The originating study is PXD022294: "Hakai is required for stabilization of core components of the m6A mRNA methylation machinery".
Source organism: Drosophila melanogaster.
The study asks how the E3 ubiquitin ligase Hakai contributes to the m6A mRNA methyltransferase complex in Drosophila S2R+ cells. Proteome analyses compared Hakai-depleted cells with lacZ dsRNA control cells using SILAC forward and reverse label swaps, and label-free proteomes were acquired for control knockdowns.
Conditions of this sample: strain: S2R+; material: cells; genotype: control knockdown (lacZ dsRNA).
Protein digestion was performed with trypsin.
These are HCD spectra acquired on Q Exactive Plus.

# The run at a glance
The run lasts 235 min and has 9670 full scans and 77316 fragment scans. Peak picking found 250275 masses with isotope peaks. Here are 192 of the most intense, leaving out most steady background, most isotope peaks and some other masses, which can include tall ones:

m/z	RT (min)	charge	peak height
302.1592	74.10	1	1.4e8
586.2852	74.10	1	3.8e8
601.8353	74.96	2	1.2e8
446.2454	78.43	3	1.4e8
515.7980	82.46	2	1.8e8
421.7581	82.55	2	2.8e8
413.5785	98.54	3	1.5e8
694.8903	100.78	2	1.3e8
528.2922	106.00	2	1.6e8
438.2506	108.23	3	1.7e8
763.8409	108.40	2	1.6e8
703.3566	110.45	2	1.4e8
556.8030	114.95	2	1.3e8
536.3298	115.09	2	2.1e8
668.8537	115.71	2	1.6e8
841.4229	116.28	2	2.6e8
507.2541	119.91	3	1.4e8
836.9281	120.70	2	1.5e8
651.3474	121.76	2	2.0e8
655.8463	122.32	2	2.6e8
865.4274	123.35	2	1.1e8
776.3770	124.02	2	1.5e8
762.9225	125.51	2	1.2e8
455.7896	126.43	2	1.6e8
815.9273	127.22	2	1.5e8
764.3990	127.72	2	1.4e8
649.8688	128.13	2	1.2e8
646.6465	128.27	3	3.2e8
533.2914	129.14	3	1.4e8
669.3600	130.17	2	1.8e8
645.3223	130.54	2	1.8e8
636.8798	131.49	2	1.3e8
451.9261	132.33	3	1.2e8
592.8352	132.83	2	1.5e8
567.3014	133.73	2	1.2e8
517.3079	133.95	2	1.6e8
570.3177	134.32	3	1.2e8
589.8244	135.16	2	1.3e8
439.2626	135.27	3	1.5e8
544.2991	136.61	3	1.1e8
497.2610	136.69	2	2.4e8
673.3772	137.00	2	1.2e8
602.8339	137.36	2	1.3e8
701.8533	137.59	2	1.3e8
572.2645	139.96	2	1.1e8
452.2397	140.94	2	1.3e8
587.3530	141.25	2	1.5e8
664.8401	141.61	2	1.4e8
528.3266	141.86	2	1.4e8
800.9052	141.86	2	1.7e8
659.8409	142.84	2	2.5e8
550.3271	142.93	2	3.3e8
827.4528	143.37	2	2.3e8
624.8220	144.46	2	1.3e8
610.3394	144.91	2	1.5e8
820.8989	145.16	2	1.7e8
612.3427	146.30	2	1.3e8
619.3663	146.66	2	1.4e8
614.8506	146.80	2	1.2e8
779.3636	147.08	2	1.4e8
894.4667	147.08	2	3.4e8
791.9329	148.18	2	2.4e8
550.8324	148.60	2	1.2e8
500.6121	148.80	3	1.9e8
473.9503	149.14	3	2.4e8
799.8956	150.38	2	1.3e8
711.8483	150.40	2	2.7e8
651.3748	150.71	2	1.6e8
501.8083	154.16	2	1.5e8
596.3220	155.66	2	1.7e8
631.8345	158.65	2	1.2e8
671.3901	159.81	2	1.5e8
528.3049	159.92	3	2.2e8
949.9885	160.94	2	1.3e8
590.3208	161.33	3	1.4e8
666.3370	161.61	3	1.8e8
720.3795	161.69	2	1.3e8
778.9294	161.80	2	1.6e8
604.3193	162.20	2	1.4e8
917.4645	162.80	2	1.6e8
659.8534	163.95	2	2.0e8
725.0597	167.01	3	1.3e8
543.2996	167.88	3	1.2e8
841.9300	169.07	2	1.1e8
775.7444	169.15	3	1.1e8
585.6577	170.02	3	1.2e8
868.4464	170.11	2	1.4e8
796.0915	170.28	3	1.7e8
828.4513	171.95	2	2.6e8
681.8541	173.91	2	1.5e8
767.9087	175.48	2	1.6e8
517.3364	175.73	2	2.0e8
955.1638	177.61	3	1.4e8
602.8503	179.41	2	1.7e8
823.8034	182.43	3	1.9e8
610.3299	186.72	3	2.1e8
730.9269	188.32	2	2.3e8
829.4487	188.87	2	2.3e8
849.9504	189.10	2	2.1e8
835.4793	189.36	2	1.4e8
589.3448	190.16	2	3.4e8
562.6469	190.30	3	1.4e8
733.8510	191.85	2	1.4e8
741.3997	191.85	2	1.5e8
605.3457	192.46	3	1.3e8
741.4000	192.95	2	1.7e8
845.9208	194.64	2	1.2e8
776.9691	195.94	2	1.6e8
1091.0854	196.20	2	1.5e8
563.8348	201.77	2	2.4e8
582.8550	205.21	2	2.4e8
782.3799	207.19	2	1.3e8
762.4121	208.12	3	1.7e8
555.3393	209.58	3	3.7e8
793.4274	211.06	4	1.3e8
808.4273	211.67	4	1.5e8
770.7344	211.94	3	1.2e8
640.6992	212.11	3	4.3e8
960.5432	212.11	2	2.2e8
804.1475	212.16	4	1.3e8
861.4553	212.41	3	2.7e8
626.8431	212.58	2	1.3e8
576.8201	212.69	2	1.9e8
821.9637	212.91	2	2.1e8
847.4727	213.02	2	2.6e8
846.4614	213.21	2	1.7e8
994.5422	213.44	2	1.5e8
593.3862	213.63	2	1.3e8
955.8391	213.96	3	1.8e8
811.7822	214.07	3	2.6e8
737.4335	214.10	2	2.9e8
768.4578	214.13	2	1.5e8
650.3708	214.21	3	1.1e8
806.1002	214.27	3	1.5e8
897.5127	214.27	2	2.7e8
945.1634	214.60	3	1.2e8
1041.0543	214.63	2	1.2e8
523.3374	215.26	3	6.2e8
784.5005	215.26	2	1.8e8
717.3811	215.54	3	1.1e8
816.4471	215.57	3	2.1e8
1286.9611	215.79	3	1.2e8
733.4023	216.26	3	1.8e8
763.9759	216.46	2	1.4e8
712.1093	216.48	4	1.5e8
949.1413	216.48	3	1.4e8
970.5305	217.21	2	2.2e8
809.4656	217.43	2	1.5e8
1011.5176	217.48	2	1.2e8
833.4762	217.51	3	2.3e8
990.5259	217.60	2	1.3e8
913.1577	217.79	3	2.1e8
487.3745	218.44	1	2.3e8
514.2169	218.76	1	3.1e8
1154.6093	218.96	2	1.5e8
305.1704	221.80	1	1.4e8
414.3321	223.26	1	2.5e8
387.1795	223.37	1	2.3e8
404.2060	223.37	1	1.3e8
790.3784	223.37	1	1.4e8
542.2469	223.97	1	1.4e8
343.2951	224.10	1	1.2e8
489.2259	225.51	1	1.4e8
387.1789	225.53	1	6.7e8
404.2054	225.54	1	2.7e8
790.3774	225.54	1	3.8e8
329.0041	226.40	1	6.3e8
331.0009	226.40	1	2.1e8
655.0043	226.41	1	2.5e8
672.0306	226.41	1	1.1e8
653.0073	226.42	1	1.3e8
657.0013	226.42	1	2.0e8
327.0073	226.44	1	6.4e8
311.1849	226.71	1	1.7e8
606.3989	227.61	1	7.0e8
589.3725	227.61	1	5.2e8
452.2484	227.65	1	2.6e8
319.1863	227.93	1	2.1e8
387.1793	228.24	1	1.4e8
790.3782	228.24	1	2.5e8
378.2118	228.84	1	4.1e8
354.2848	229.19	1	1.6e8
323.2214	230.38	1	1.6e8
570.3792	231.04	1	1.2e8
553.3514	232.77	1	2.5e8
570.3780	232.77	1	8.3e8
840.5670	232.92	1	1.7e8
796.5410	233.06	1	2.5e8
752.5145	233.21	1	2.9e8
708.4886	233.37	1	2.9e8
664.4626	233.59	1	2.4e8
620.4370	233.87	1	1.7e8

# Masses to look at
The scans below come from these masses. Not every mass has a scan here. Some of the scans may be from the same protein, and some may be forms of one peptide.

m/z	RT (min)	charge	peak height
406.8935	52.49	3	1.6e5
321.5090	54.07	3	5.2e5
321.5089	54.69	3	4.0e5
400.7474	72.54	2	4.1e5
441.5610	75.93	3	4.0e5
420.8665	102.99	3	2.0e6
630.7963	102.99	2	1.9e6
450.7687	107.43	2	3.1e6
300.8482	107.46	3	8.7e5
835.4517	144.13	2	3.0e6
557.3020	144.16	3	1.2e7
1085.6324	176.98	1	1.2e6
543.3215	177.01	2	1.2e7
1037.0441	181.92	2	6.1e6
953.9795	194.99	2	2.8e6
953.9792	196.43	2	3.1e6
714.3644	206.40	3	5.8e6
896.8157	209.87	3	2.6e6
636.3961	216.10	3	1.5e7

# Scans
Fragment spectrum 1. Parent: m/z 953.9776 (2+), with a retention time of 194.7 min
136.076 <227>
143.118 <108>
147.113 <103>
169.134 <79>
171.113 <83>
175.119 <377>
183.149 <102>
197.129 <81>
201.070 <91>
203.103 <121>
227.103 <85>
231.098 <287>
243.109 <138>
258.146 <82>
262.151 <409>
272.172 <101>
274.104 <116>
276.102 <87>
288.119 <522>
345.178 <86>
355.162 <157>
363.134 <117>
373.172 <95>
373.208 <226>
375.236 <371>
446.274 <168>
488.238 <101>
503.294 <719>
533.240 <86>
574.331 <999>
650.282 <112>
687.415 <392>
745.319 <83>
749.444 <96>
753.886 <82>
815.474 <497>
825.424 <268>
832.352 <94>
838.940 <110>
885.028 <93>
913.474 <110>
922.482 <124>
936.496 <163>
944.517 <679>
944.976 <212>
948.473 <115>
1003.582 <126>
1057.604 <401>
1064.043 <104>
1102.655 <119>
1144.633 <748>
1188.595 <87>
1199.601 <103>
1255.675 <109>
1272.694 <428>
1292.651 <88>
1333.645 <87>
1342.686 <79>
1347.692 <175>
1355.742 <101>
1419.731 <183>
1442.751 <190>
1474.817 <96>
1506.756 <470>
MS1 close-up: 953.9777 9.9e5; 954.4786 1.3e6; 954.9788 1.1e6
Annotation: int GL-CO = 143.118 | int GL = 171.113 | y1 = 175.119 | a2 = 203.103 | b2 = 231.098 | int GLS = 258.146 | y2 = 262.151 | int M[Oxidation]Q = 276.102 | b3 = 288.119 | int SM[Oxidation]Q = 363.134 | y3 = 375.236 | y4 = 446.274 | b5 = 488.238 | y5 = 503.294 | y6 = 574.331 | y7 = 687.415 | b7-H2O = 745.319 | y14++ = 753.886 | y8 = 815.474 | b8-H2O = 832.352 | y16++ = 838.940 | y9 = 944.517 | precursor-H2O++ = 944.976 | y10 = 1057.604 | y11 = 1144.633 | y12-NH3 = 1255.675 | y12 = 1272.694 | y13 = 1419.731 | y14 = 1506.756
Proposed peptides:
#1 TEGLSM[Oxidation]QSLEQIAGALSR (0.99)
Protein: MMS19 nucleotide excision repair protein (Mms19, Q95U54)

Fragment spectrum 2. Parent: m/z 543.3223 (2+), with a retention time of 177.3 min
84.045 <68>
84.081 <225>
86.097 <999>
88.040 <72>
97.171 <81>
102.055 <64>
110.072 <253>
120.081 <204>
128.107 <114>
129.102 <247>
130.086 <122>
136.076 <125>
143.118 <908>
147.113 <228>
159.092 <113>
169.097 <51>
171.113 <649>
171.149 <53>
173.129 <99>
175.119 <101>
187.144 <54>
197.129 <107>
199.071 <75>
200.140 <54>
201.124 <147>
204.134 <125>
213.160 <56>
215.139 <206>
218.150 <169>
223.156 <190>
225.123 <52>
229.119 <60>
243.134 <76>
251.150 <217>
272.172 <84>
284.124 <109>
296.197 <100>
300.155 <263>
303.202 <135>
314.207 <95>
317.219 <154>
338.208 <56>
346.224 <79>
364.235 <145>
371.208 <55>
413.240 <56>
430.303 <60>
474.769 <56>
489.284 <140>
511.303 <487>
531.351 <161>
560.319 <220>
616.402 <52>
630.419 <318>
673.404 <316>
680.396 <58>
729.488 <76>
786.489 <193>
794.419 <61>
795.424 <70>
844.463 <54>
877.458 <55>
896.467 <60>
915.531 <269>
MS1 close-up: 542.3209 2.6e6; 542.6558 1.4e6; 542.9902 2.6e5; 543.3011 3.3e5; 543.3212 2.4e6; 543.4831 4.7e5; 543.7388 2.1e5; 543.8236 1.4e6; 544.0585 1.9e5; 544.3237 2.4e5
Annotation: Imm-E-H2O = 84.045 | Imm-K-NH3 = 84.081 | Imm-L/I = 86.097 | Imm-E = 102.055 | y1-H2O = 129.102 | y1-NH3 = 130.086 | a2 = 143.118 | y1 = 147.113 | Imm-W = 159.092 | b2 = 171.113 | int VE-CO = 201.124 | y2 = 204.134 | int EI-CO = 215.139 | int EI-H2O = 225.123 | int VE = 229.119 | int EI = 243.134 | b3 = 300.155 | y3 = 303.202 | int LAW = 371.208 | b4 = 413.240 | y4 = 489.284 | y5 = 560.319 | y6 = 673.404 | y7 = 786.489 | y8 = 915.531
Proposed peptides:
#1 AVEILAWVGK (0.99)
Protein: MMS19 nucleotide excision repair protein (Mms19, Q95U54)
Apparently also in the isolation window: HIIFPADTVVTIVAK [z=3] - y2 = 218.150 | b2 = 251.150 | y3 = 317.219 | b3 = 364.235 | y4 = 430.303 | b4 = 511.303 | y5 = 531.351 | y6 = 630.419 | y7 = 729.488 | b7 = 794.419

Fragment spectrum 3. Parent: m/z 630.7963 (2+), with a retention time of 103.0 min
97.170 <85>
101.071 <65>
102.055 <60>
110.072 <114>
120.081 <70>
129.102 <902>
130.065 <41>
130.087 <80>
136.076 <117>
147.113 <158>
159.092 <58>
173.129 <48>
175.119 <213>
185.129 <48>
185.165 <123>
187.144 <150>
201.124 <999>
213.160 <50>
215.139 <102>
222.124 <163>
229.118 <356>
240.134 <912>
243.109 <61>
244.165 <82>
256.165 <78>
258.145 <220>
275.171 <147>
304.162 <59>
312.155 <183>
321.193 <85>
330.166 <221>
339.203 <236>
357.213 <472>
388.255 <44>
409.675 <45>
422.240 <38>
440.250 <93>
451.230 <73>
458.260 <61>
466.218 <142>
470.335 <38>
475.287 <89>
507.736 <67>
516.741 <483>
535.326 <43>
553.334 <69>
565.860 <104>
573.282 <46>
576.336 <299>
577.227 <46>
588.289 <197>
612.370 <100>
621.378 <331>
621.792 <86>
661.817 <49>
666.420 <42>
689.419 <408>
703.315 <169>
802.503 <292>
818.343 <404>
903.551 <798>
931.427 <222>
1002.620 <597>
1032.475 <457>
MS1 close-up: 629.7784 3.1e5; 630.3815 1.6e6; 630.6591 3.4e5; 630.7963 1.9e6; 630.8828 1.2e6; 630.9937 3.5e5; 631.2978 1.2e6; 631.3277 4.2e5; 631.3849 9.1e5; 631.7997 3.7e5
Annotation: Imm-E = 102.055 | Imm-H = 110.072 | Imm-F = 120.081 | y1 = 175.119 | a2 = 201.124 | b2 = 229.118 | y2 = 304.162 | b3-H2O = 312.155 | b3 = 330.166 | y6++ = 409.675 | y3 = 451.230 | y7++ = 466.218 | y8-H2O++ = 507.736 | y8++ = 516.741 | y9++ = 573.282 | y4 = 588.289 | precursor-H2O++ = 621.792 | y5 = 703.315 | y6 = 818.343 | y7 = 931.427 | y8 = 1032.475
Proposed peptides:
#1 DITLDDHFER (0.99)
Protein: MMS19 nucleotide excision repair protein (Mms19, Q95U54)
Apparently also in the isolation window: EKVTLITSIGAK [z=2] - y1 = 147.113 | b2 = 258.145 | y3 = 275.171 | b3 = 357.213 | y4 = 388.255 | b4 = 458.260 | y5 = 475.287 | y6 = 576.336 | y7 = 689.419 | y8 = 802.503 | y9 = 903.551 | y10 = 1002.620

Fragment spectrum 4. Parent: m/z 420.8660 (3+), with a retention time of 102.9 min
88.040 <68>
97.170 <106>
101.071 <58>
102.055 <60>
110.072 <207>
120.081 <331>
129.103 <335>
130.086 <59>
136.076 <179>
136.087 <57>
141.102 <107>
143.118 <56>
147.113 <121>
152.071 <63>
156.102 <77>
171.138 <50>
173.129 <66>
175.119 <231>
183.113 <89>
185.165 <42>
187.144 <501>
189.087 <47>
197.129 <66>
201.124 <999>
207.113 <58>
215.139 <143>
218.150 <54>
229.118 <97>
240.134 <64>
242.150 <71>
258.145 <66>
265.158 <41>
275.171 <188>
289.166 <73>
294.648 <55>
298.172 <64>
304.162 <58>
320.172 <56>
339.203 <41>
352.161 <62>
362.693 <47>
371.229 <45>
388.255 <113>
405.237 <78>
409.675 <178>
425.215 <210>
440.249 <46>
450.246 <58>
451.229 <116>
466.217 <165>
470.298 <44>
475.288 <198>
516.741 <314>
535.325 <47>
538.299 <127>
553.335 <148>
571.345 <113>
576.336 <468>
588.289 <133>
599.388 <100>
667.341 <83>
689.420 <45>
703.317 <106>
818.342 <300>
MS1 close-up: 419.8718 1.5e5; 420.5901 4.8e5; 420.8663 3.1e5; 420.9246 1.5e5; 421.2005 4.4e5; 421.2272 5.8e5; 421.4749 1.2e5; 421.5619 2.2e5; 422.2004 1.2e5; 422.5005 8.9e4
The same neutral mass as scan 3, in a different charge state and at about the same time. The peaks in common include that scan's y2, y3, y4, y5, y6, y6++, y7++ and y8++.
Annotation: a1 = 88.040 | Imm-E = 102.055 | Imm-H = 110.072 | Imm-F = 120.081 | y1 = 175.119 | int IT-CO = 187.144 | int IT-H2O = 197.129 | a2 = 201.124 | int IT = 215.139 | b2 = 229.118 | y4++ = 294.648 | y2 = 304.162 | y5++ = 352.161 | y6++ = 409.675 | y3 = 451.229 | y7++ = 466.217 | y8++ = 516.741 | y4 = 588.289 | y5 = 703.317 | y6 = 818.342
Proposed peptides:
#1 DITLDDHFER (0.99)
Protein: MMS19 nucleotide excision repair protein (Mms19, Q95U54)

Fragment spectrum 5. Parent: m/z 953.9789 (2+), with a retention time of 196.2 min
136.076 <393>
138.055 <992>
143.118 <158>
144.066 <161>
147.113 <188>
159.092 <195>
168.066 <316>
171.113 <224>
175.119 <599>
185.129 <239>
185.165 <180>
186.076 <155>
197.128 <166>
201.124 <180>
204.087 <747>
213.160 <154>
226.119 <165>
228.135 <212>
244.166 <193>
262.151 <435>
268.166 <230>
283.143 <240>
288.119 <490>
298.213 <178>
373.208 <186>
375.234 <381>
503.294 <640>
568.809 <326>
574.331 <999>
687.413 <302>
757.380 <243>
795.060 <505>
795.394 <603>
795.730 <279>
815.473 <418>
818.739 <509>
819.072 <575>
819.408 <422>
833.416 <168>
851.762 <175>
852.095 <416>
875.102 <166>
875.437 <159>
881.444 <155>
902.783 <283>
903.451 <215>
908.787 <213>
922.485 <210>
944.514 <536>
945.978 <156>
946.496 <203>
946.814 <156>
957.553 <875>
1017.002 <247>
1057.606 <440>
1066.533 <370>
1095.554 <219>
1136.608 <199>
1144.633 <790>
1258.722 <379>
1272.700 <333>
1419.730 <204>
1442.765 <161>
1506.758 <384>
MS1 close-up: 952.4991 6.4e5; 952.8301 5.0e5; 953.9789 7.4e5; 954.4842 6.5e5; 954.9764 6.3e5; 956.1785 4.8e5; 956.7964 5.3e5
Same precursor as scan 1. Recurring here: that scan's y7, y8, y9, y10, y11, y12, y13 and y14.
Annotation: y1 = 175.119 | y2 = 262.151 | b3 = 288.119 | y3 = 375.234 | y5 = 503.294 | y6 = 574.331 | y7 = 687.413 | y8 = 815.473 | y17++ = 903.451 | y9 = 944.514 | y10 = 1057.606 | y11 = 1144.633 | y12 = 1272.700 | y13 = 1419.730 | y14-CH4SO = 1442.765 | y14 = 1506.758
Proposed peptides:
#1 TEGLSM[Oxidation]QSLEQIAGALSR (0.99)
Protein: MMS19 nucleotide excision repair protein (Mms19, Q95U54)

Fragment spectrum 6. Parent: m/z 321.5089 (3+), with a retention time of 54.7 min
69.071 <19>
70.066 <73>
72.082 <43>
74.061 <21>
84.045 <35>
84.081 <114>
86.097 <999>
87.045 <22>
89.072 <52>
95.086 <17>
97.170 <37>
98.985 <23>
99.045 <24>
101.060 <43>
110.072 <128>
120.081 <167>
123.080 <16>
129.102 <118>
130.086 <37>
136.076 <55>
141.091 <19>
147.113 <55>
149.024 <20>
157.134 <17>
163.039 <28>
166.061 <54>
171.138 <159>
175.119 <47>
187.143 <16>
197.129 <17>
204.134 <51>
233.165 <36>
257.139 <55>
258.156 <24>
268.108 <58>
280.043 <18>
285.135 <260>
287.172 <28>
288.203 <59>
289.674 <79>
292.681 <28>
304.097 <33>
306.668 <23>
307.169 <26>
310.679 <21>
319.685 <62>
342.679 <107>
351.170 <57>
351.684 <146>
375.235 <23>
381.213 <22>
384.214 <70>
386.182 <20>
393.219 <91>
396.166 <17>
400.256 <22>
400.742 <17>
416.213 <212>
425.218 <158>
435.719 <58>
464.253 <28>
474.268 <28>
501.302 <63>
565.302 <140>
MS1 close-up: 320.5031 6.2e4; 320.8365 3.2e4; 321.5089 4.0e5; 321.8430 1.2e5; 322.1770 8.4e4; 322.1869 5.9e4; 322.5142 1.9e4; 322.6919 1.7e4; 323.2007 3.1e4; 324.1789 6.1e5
Annotation: y1++ = 74.061 | Imm-K-NH3 = 84.081 | Imm-L/I = 86.097 | Imm-H = 110.072 | Imm-F = 120.081 | y1-H2O = 129.102 | y1-NH3 = 130.086 | y1 = 147.113 | y2 = 204.134 | a2 = 233.165 | int FH-CO = 257.139 | int FH = 285.135 | y3-CH4SO = 287.172 | y6-CH4SO++ = 319.685 | y6-H2O++ = 342.679 | y3 = 351.170 | y6++ = 351.684 | int FHT = 386.182 | y7-CH4SO++ = 393.219 | y4-CH4SO = 400.256 | y7-H2O++ = 416.213 | y7++ = 425.218 | y4 = 464.253 | y5-CH4SO = 501.302 | y5 = 565.302
Proposed peptides:
#1 LFHTIM[Oxidation]GK (0.99)
Protein: MMS19 nucleotide excision repair protein (Mms19, Q95U54)

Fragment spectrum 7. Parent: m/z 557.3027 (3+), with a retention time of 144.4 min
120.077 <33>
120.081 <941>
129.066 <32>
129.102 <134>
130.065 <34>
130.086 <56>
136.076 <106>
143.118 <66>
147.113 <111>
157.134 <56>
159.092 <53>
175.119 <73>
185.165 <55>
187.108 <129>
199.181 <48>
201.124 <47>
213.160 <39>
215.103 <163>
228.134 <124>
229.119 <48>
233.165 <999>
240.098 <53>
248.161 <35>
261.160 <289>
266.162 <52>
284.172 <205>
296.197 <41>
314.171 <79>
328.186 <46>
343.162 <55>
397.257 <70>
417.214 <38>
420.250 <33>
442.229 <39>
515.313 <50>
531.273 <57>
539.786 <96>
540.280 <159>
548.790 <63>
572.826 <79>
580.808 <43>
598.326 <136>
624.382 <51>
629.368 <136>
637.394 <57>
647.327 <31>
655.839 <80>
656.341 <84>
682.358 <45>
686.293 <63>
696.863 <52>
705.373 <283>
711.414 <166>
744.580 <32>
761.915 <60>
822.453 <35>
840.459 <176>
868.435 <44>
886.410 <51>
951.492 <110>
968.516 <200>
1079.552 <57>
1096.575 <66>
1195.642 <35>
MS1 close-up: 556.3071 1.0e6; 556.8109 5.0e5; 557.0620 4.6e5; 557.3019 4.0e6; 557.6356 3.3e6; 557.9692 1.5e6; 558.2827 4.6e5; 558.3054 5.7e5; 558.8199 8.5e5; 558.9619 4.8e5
Annotation: Imm-F = 120.081 | y1-H2O = 129.102 | y1-NH3 = 130.086 | y1 = 147.113 | int IV-CO = 185.165 | int VD-CO = 187.108 | int IV = 213.160 | int VD = 215.103 | int VQ = 228.134 | a2 = 233.165 | b2 = 261.160 | y2-H2O = 266.162 | y2 = 284.172 | int VDV = 314.171 | int IVD = 328.186 | int DVQ = 343.162 | y3 = 397.257 | int VDVQ = 442.229 | y9-H2O++ = 539.786 | y9-NH3++ = 540.280 | y9++ = 548.790 | y10++ = 598.326 | y5 = 624.382 | y11-NH3++ = 647.327 | y11++ = 655.839 | y11++ M+1 = 656.341 | y12-NH3++ = 696.863 | y12++ = 705.373 | y6 = 711.414 | y13++ = 761.915 | y7-H2O = 822.453 | y7 = 840.459 | y8-NH3 = 951.492 | y8 = 968.516 | y9-NH3 = 1079.552 | y9 = 1096.575 | y10 = 1195.642
Proposed peptides:
#1 FIVDVQQESNLLHK (0.99)
Protein: MMS19 nucleotide excision repair protein (Mms19, Q95U54)

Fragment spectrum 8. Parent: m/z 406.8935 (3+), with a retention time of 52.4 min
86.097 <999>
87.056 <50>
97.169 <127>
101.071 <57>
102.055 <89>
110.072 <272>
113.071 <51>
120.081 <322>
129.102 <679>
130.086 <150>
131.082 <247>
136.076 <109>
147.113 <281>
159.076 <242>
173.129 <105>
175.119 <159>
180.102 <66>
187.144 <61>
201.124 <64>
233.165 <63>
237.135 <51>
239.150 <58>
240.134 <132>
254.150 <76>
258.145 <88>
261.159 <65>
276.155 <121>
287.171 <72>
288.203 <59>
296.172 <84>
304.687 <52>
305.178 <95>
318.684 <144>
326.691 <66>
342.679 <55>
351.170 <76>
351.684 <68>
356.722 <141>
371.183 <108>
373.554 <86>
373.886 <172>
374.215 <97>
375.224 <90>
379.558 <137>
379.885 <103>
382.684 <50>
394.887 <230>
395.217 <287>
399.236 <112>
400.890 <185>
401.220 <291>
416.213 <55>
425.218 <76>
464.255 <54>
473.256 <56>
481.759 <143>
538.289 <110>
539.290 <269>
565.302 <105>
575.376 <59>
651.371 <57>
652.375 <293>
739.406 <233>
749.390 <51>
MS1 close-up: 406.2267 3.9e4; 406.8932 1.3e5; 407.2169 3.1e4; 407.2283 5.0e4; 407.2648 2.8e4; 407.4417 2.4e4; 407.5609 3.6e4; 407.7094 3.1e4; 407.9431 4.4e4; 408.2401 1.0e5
Against scan 6, this peptide measures about 256.15 Da heavier. Shared peaks include scan 6's y1, y3, y4, y5, y6++ and y7++.
Annotation: Imm-L/I = 86.097 | a1 = 101.071 | Imm-H = 110.072 | b2-H2O++ = 120.081 | y1-H2O = 129.102 | y1-NH3 = 130.086 | y1 = 147.113 | b2-H2O = 239.150 | b2-NH3 = 240.134 | y3-CH4SO = 287.171 | b5-H2O++ = 318.684 | y6-H2O++ = 342.679 | y3 = 351.170 | y6++ = 351.684 | precursor-H2O+++ = 400.890 | precursor-NH3+++ = 401.220 | y7-H2O++ = 416.213 | y7++ = 425.218 | y4 = 464.255 | y8++ = 481.759 | y5 = 565.302
Proposed peptides:
#1 QKLFHTIM[Oxidation]GK (0.99)
Protein: MMS19 nucleotide excision repair protein (Mms19, Q95U54)

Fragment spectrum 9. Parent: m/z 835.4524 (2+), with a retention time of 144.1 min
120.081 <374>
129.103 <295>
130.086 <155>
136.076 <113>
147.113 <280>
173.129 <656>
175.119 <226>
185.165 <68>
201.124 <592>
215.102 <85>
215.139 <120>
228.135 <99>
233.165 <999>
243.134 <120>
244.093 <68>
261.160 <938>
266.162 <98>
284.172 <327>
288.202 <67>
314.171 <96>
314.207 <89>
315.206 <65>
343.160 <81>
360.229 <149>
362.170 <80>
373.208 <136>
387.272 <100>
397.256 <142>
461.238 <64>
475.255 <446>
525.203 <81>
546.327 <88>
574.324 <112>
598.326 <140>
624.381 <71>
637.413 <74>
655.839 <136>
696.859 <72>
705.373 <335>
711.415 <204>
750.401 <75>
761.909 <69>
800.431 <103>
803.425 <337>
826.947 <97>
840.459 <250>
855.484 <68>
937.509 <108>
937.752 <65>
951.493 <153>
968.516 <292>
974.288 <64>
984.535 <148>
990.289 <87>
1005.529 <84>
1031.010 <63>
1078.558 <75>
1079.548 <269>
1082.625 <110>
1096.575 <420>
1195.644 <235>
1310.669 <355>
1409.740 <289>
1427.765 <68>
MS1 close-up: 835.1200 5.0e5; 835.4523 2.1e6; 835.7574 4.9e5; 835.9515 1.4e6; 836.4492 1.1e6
The same neutral mass as scan 7, in a different charge state and at about the same time. The peaks in common include that scan's y7, y8, y9, y10, y10++, y11++, y12++ and y13++.
Annotation: Imm-F = 120.081 | y1-H2O = 129.103 | y1-NH3 = 130.086 | y1 = 147.113 | int VD = 215.102 | int VQ = 228.135 | a2 = 233.165 | b2 = 261.160 | y2-H2O = 266.162 | y2 = 284.172 | int VDV = 314.171 | int DVQ = 343.160 | b3 = 360.229 | y3 = 397.256 | b4 = 475.255 | a5 = 546.327 | b5 = 574.324 | y10++ = 598.326 | y5 = 624.381 | y11++ = 655.839 | y12-NH3++ = 696.859 | y12++ = 705.373 | y6 = 711.415 | y13++ = 761.909 | y7 = 840.459 | y8-NH3 = 951.493 | y8 = 968.516 | y9-H2O = 1078.558 | y9-NH3 = 1079.548 | y9 = 1096.575 | y10 = 1195.644 | y11 = 1310.669 | y12 = 1409.740
Proposed peptides:
#1 FIVDVQQESNLLHK (0.99)
Protein: MMS19 nucleotide excision repair protein (Mms19, Q95U54)

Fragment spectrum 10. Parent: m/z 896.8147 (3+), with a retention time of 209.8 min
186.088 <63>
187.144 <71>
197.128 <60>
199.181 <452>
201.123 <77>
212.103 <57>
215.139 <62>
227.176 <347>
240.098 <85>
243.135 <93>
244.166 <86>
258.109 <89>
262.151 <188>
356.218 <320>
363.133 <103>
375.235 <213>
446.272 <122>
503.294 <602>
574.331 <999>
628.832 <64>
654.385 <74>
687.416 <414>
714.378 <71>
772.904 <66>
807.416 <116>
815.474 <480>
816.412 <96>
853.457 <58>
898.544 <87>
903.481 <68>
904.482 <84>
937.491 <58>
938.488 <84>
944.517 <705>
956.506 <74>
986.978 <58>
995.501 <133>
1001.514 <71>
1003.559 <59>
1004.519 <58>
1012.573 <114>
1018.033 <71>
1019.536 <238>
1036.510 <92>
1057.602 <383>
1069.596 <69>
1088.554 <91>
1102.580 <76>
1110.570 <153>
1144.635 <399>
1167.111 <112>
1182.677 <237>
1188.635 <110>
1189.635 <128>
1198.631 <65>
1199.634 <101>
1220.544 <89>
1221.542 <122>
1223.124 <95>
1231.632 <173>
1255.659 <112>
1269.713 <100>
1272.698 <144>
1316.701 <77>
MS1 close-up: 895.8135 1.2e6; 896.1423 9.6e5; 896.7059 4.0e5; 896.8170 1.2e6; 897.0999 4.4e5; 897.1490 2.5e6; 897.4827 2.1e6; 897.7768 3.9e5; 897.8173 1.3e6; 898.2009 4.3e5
Compared with scan 5, the neutral mass is about 781.48 Da heavier. Recurring here: scan 5's y5, y6, y7, y8, y9, y10, y11 and y12. Moved by the same mass: scan 5's b3 to 1069.596 (b10 here).
Annotation: int GQ = 186.088 | a2 = 199.181 | int LS = 201.123 | int IE-CO = 215.139 | b2 = 227.176 | int EQ-H2O = 240.098 | int IE = 243.135 | int EQ = 258.109 | y2 = 262.151 | b3 = 356.218 | int SM[Oxidation]Q = 363.133 | y3 = 375.235 | y4 = 446.272 | y5 = 503.294 | y6 = 574.331 | b6 = 654.385 | y7 = 687.416 | b14++ = 772.904 | b15-H2O++ = 807.416 | y8 = 815.474 | b17++ = 937.491 | y9 = 944.517 | b18++ = 1001.514 | b9 = 1012.573 | y19++ = 1018.033 | y10 = 1057.602 | b10 = 1069.596 | y21++ = 1110.570 | y11 = 1144.635 | y22++ = 1167.111 | b11 = 1182.677 | y23-CH4SO++ = 1199.634 | y23-NH3++ = 1223.124 | y23++ = 1231.632 | y12-NH3 = 1255.659 | b12 = 1269.713 | y12 = 1272.698
Proposed peptides:
#1 LIELGQKTEGLSM[Oxidation]QSLEQIAGALSR (0.99)
Protein: MMS19 nucleotide excision repair protein (Mms19, Q95U54)

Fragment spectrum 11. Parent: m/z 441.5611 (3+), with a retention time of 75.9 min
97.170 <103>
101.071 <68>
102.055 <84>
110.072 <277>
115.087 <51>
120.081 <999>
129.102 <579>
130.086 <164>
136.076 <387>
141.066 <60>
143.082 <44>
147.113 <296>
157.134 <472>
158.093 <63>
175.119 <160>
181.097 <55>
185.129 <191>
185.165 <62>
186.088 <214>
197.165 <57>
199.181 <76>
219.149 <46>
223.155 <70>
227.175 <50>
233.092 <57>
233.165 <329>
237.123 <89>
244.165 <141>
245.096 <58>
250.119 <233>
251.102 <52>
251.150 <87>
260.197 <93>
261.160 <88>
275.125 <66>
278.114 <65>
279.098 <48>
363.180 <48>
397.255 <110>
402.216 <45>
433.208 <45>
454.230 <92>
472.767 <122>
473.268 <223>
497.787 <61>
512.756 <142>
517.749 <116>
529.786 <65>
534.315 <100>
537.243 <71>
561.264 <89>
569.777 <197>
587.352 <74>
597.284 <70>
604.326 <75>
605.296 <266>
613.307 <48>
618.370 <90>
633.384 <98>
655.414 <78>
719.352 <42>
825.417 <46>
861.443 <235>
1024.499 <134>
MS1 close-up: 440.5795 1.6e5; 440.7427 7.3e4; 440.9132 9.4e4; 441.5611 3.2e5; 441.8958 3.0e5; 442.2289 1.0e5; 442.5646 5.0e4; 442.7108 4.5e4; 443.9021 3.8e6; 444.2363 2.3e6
Annotation: Imm-H = 110.072 | y1-H2O = 129.102 | y1-NH3 = 130.086 | Imm-Y = 136.076 | y1 = 147.113 | a2 = 157.134 | b2 = 185.129 | y2 = 260.197 | y3 = 397.255 | y7++ = 512.756 | y4 = 534.315 | y8-NH3++ = 561.264 | y8++ = 569.777 | y9++ = 605.296 | y5 = 633.384 | y6 = 861.443 | y7 = 1024.499
Proposed peptides:
#1 LANYC[Nethylmaleimide]VHHLK (0.99)
Protein: MMS19 nucleotide excision repair protein (Mms19, Q95U54)

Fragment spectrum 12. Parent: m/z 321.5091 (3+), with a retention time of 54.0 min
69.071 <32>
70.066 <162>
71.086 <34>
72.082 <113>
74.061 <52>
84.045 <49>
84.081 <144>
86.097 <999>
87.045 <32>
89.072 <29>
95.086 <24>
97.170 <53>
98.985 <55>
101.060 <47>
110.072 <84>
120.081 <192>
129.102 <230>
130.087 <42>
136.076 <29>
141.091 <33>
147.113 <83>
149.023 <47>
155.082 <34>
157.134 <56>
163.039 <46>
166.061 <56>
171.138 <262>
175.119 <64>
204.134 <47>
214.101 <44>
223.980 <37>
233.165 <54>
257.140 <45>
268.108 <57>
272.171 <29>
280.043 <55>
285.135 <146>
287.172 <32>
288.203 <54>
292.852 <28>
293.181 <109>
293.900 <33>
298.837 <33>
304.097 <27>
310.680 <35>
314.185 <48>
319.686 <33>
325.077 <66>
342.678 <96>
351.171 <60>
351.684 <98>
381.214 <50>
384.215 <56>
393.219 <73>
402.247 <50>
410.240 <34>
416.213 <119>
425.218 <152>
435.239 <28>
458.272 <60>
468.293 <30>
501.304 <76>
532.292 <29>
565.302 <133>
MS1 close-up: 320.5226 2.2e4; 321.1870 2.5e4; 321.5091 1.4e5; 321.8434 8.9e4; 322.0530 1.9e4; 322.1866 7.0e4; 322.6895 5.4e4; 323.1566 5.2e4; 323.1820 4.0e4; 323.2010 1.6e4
Same precursor as scan 6. Shared peaks include that scan's y1, y1++, y2, y3, y5, y6++ and y7++.
Annotation: y1++ = 74.061 | Imm-K-NH3 = 84.081 | Imm-L/I = 86.097 | Imm-H = 110.072 | Imm-F = 120.081 | y1-H2O = 129.102 | y1-NH3 = 130.087 | y1 = 147.113 | y2 = 204.134 | a2 = 233.165 | int FH-CO = 257.140 | int FH = 285.135 | y3-CH4SO = 287.172 | y6-CH4SO++ = 319.686 | y6-H2O++ = 342.678 | y3 = 351.171 | y6++ = 351.684 | y7-CH4SO++ = 393.219 | y7-H2O++ = 416.213 | y7++ = 425.218 | y5-CH4SO = 501.304 | y5 = 565.302
Proposed peptides:
#1 LFHTIM[Oxidation]GK (0.99)
Protein: MMS19 nucleotide excision repair protein (Mms19, Q95U54)

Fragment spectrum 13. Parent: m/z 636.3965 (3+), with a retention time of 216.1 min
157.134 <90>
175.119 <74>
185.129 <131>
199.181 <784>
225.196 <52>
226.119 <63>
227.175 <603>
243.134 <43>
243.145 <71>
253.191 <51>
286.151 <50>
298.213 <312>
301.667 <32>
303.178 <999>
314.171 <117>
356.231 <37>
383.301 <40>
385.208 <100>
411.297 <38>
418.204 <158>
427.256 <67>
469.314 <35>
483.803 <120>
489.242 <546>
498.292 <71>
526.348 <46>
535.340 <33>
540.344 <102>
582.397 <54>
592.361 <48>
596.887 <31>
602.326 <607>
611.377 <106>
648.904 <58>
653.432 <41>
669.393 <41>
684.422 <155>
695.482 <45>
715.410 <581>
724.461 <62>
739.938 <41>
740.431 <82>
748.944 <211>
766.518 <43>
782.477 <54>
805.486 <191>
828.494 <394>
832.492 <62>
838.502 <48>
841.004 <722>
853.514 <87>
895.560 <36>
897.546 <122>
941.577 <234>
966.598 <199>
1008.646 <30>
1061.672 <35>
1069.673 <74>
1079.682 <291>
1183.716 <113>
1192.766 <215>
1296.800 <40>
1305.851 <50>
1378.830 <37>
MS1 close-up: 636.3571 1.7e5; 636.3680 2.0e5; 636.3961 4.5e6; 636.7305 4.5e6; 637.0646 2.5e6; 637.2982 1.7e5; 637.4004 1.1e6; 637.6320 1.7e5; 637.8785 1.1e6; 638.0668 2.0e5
Annotation: int LA-CO = 157.134 | y1 = 175.119 | int LA = 185.129 | a2 = 199.181 | b2 = 227.175 | int LE = 243.134 | int NK = 243.145 | y2-NH3 = 286.151 | b3 = 298.213 | y5++ = 301.667 | y2 = 303.178 | int ALE = 314.171 | int LNK = 356.231 | a4 = 383.301 | int ALEA = 385.208 | b4 = 411.297 | y3 = 418.204 | int LALE = 427.256 | int LNKL = 469.314 | b9++ = 483.803 | y4 = 489.242 | y9++ = 535.340 | b5 = 540.344 | y10++ = 592.361 | b11++ = 596.887 | y5 = 602.326 | b6 = 611.377 | y11++ = 648.904 | b12++ = 653.432 | y12++ = 684.422 | y6 = 715.410 | b7 = 724.461 | y13-H2O++ = 739.938 | y13-NH3++ = 740.431 | y13++ = 748.944 | y14++ = 805.486 | y7 = 828.494 | y15-NH3++ = 832.492 | b8 = 838.502 | y15++ = 841.004 | y16++ = 897.546 | y8 = 941.577 | b9 = 966.598 | b10-H2O = 1061.672 | y9 = 1069.673 | b10 = 1079.682 | y10 = 1183.716 | b11 = 1192.766 | y11 = 1296.800 | b12 = 1305.851
Proposed peptides:
#1 LLALEALNKLLLLADQR (0.99)
Protein: MMS19 nucleotide excision repair protein (Mms19, Q95U54)

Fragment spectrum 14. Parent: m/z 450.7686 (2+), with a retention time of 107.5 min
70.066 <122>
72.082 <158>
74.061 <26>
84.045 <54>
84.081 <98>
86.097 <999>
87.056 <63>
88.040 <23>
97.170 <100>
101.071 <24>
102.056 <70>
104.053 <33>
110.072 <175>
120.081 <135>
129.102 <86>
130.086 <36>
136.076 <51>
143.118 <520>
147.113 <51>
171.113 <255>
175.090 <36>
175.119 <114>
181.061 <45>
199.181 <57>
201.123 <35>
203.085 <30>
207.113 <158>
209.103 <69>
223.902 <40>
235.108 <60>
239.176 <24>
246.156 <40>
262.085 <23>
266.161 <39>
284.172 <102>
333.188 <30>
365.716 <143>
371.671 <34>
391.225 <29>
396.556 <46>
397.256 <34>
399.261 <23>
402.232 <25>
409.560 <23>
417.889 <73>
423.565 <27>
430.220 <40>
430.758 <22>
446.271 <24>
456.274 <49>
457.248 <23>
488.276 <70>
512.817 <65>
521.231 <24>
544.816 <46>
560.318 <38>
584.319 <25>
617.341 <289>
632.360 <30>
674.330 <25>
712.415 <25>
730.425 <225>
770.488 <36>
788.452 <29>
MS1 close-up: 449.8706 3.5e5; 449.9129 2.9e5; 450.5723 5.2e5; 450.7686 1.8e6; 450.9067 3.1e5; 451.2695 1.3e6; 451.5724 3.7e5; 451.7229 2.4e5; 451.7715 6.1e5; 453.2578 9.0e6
Annotation: Imm-K-NH3 = 84.081 | Imm-L/I = 86.097 | Imm-H = 110.072 | y1-H2O = 129.102 | y1-NH3 = 130.086 | Imm-Y = 136.076 | a2 = 143.118 | y1 = 147.113 | b2 = 171.113 | y2-H2O = 266.161 | y2 = 284.172 | y6++ = 365.716 | y3 = 397.256 | y4 = 560.318 | y5 = 617.341 | y6 = 730.425
Proposed peptides:
#1 GLLGYLHK (0.99)
Protein: MMS19 nucleotide excision repair protein (Mms19, Q95U54)

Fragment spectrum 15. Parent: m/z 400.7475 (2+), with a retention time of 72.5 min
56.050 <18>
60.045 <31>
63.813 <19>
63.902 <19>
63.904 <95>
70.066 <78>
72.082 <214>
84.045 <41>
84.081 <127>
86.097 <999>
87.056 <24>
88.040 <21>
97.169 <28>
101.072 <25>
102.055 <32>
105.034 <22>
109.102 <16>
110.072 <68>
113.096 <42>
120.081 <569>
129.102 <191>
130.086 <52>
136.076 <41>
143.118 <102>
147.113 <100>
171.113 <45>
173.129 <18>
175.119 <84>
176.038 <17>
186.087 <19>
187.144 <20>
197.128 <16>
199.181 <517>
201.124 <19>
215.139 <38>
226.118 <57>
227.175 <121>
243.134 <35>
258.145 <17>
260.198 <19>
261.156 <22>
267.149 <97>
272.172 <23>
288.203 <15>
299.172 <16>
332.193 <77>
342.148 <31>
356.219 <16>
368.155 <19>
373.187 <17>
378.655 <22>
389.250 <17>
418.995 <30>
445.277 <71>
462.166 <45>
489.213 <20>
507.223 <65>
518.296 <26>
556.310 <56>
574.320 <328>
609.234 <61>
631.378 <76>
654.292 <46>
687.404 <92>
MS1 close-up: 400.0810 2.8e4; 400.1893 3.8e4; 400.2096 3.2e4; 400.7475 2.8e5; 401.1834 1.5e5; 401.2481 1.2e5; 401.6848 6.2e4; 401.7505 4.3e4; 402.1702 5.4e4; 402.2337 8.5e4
Annotation: Imm-E-H2O = 84.045 | Imm-K-NH3 = 84.081 | Imm-L/I = 86.097 | Imm-Q = 101.072 | Imm-E = 102.055 | y1-H2O = 129.102 | y1-NH3 = 130.086 | int LG-CO = 143.118 | y1 = 147.113 | int LG = 171.113 | int GQ = 186.087 | a2 = 199.181 | int IE-CO = 215.139 | b2 = 227.175 | int IE = 243.134 | y2-NH3 = 258.145 | int LGQ = 299.172 | y3 = 332.193 | b3 = 356.219 | y4 = 445.277 | y5-H2O = 556.310 | y5 = 574.320 | y6 = 687.404
Proposed peptides:
#1 LIELGQK (0.95)
Protein: MMS19 nucleotide excision repair protein (Mms19, Q95U54)

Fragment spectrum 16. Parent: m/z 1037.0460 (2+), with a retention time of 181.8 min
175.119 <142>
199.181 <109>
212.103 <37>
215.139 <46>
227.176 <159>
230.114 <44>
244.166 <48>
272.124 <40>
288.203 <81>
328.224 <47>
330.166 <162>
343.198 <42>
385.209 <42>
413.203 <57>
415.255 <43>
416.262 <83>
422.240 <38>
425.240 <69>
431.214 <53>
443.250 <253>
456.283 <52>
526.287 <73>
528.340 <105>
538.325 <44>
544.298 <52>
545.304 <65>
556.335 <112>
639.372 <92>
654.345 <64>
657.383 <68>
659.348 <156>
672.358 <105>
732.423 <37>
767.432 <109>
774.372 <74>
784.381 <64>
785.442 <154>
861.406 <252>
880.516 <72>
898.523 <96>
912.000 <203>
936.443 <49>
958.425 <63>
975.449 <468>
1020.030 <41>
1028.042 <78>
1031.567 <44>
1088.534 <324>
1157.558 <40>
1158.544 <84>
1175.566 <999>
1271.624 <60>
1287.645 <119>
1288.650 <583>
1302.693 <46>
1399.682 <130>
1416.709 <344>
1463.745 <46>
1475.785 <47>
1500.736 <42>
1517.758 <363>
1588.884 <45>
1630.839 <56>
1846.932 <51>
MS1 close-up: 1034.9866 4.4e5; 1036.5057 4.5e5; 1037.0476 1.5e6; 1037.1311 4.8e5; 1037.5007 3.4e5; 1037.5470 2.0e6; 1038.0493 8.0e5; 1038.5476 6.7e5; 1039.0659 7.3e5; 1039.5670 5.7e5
Annotation: y1 = 175.119 | a2 = 199.181 | int TQ-H2O = 212.103 | int LT = 215.139 | b2 = 227.176 | int TQ = 230.114 | y2 = 288.203 | b3 = 328.224 | int LTD = 330.166 | int LTQ = 343.198 | a4 = 415.255 | y3 = 416.262 | b4-H2O = 425.240 | int TDLT = 431.214 | b4 = 443.250 | int LTQL = 456.283 | a5 = 528.340 | b5-H2O = 538.325 | y4 = 545.304 | b5 = 556.335 | b6-H2O = 639.372 | b6 = 657.383 | y5 = 659.348 | b7-H2O = 767.432 | y6 = 774.372 | b7 = 785.442 | y7 = 861.406 | b8-H2O = 880.516 | b8 = 898.523 | y8-NH3 = 958.425 | y8 = 975.449 | precursor-H2O++ = 1028.042 | y9 = 1088.534 | y10-H2O = 1157.558 | y10-NH3 = 1158.544 | y10 = 1175.566 | y11-NH3 = 1271.624 | y11 = 1288.650 | y12-NH3 = 1399.682 | y12 = 1416.709 | y13-NH3 = 1500.736 | y13 = 1517.758 | y14 = 1630.839
Proposed peptides:
#1 LLTDLTQLSLNSDNEQLR (0.99)
Protein: MMS19 nucleotide excision repair protein (Mms19, Q95U54)

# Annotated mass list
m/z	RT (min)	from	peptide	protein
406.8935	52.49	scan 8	QKLFHTIM[Oxidation]GK	Mms19
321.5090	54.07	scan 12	LFHTIM[Oxidation]GK	Mms19
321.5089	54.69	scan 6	LFHTIM[Oxidation]GK	Mms19
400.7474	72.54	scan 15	LIELGQK	Mms19
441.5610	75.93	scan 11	LANYC[Nethylmaleimide]VHHLK	Mms19
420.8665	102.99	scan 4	DITLDDHFER	Mms19
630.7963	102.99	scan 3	DITLDDHFER	Mms19
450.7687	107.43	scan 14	GLLGYLHK	Mms19
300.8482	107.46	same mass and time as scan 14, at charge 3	GLLGYLHK	Mms19
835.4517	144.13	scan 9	FIVDVQQESNLLHK	Mms19
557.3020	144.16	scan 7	FIVDVQQESNLLHK	Mms19
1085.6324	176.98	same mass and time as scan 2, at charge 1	AVEILAWVGK	Mms19
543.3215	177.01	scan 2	AVEILAWVGK	Mms19
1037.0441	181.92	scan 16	LLTDLTQLSLNSDNEQLR	Mms19
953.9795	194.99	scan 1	TEGLSM[Oxidation]QSLEQIAGALSR	Mms19
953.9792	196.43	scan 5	TEGLSM[Oxidation]QSLEQIAGALSR	Mms19
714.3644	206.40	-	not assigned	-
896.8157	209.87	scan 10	LIELGQKTEGLSM[Oxidation]QSLEQIAGALSR	Mms19
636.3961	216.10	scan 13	LLALEALNKLLLLADQR	Mms19

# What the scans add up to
- Scans 1, 2, 3, 4, 5, 6, 7, 8, 9, 10, 11, 12, 13, 14, 15 and 16: 12 peptides of MMS19 nucleotide excision repair protein (Mms19, Q95U54). These scans cover residues 564-619, 653-688, 730-739, 794-803 and 808-817 of its 959 residues.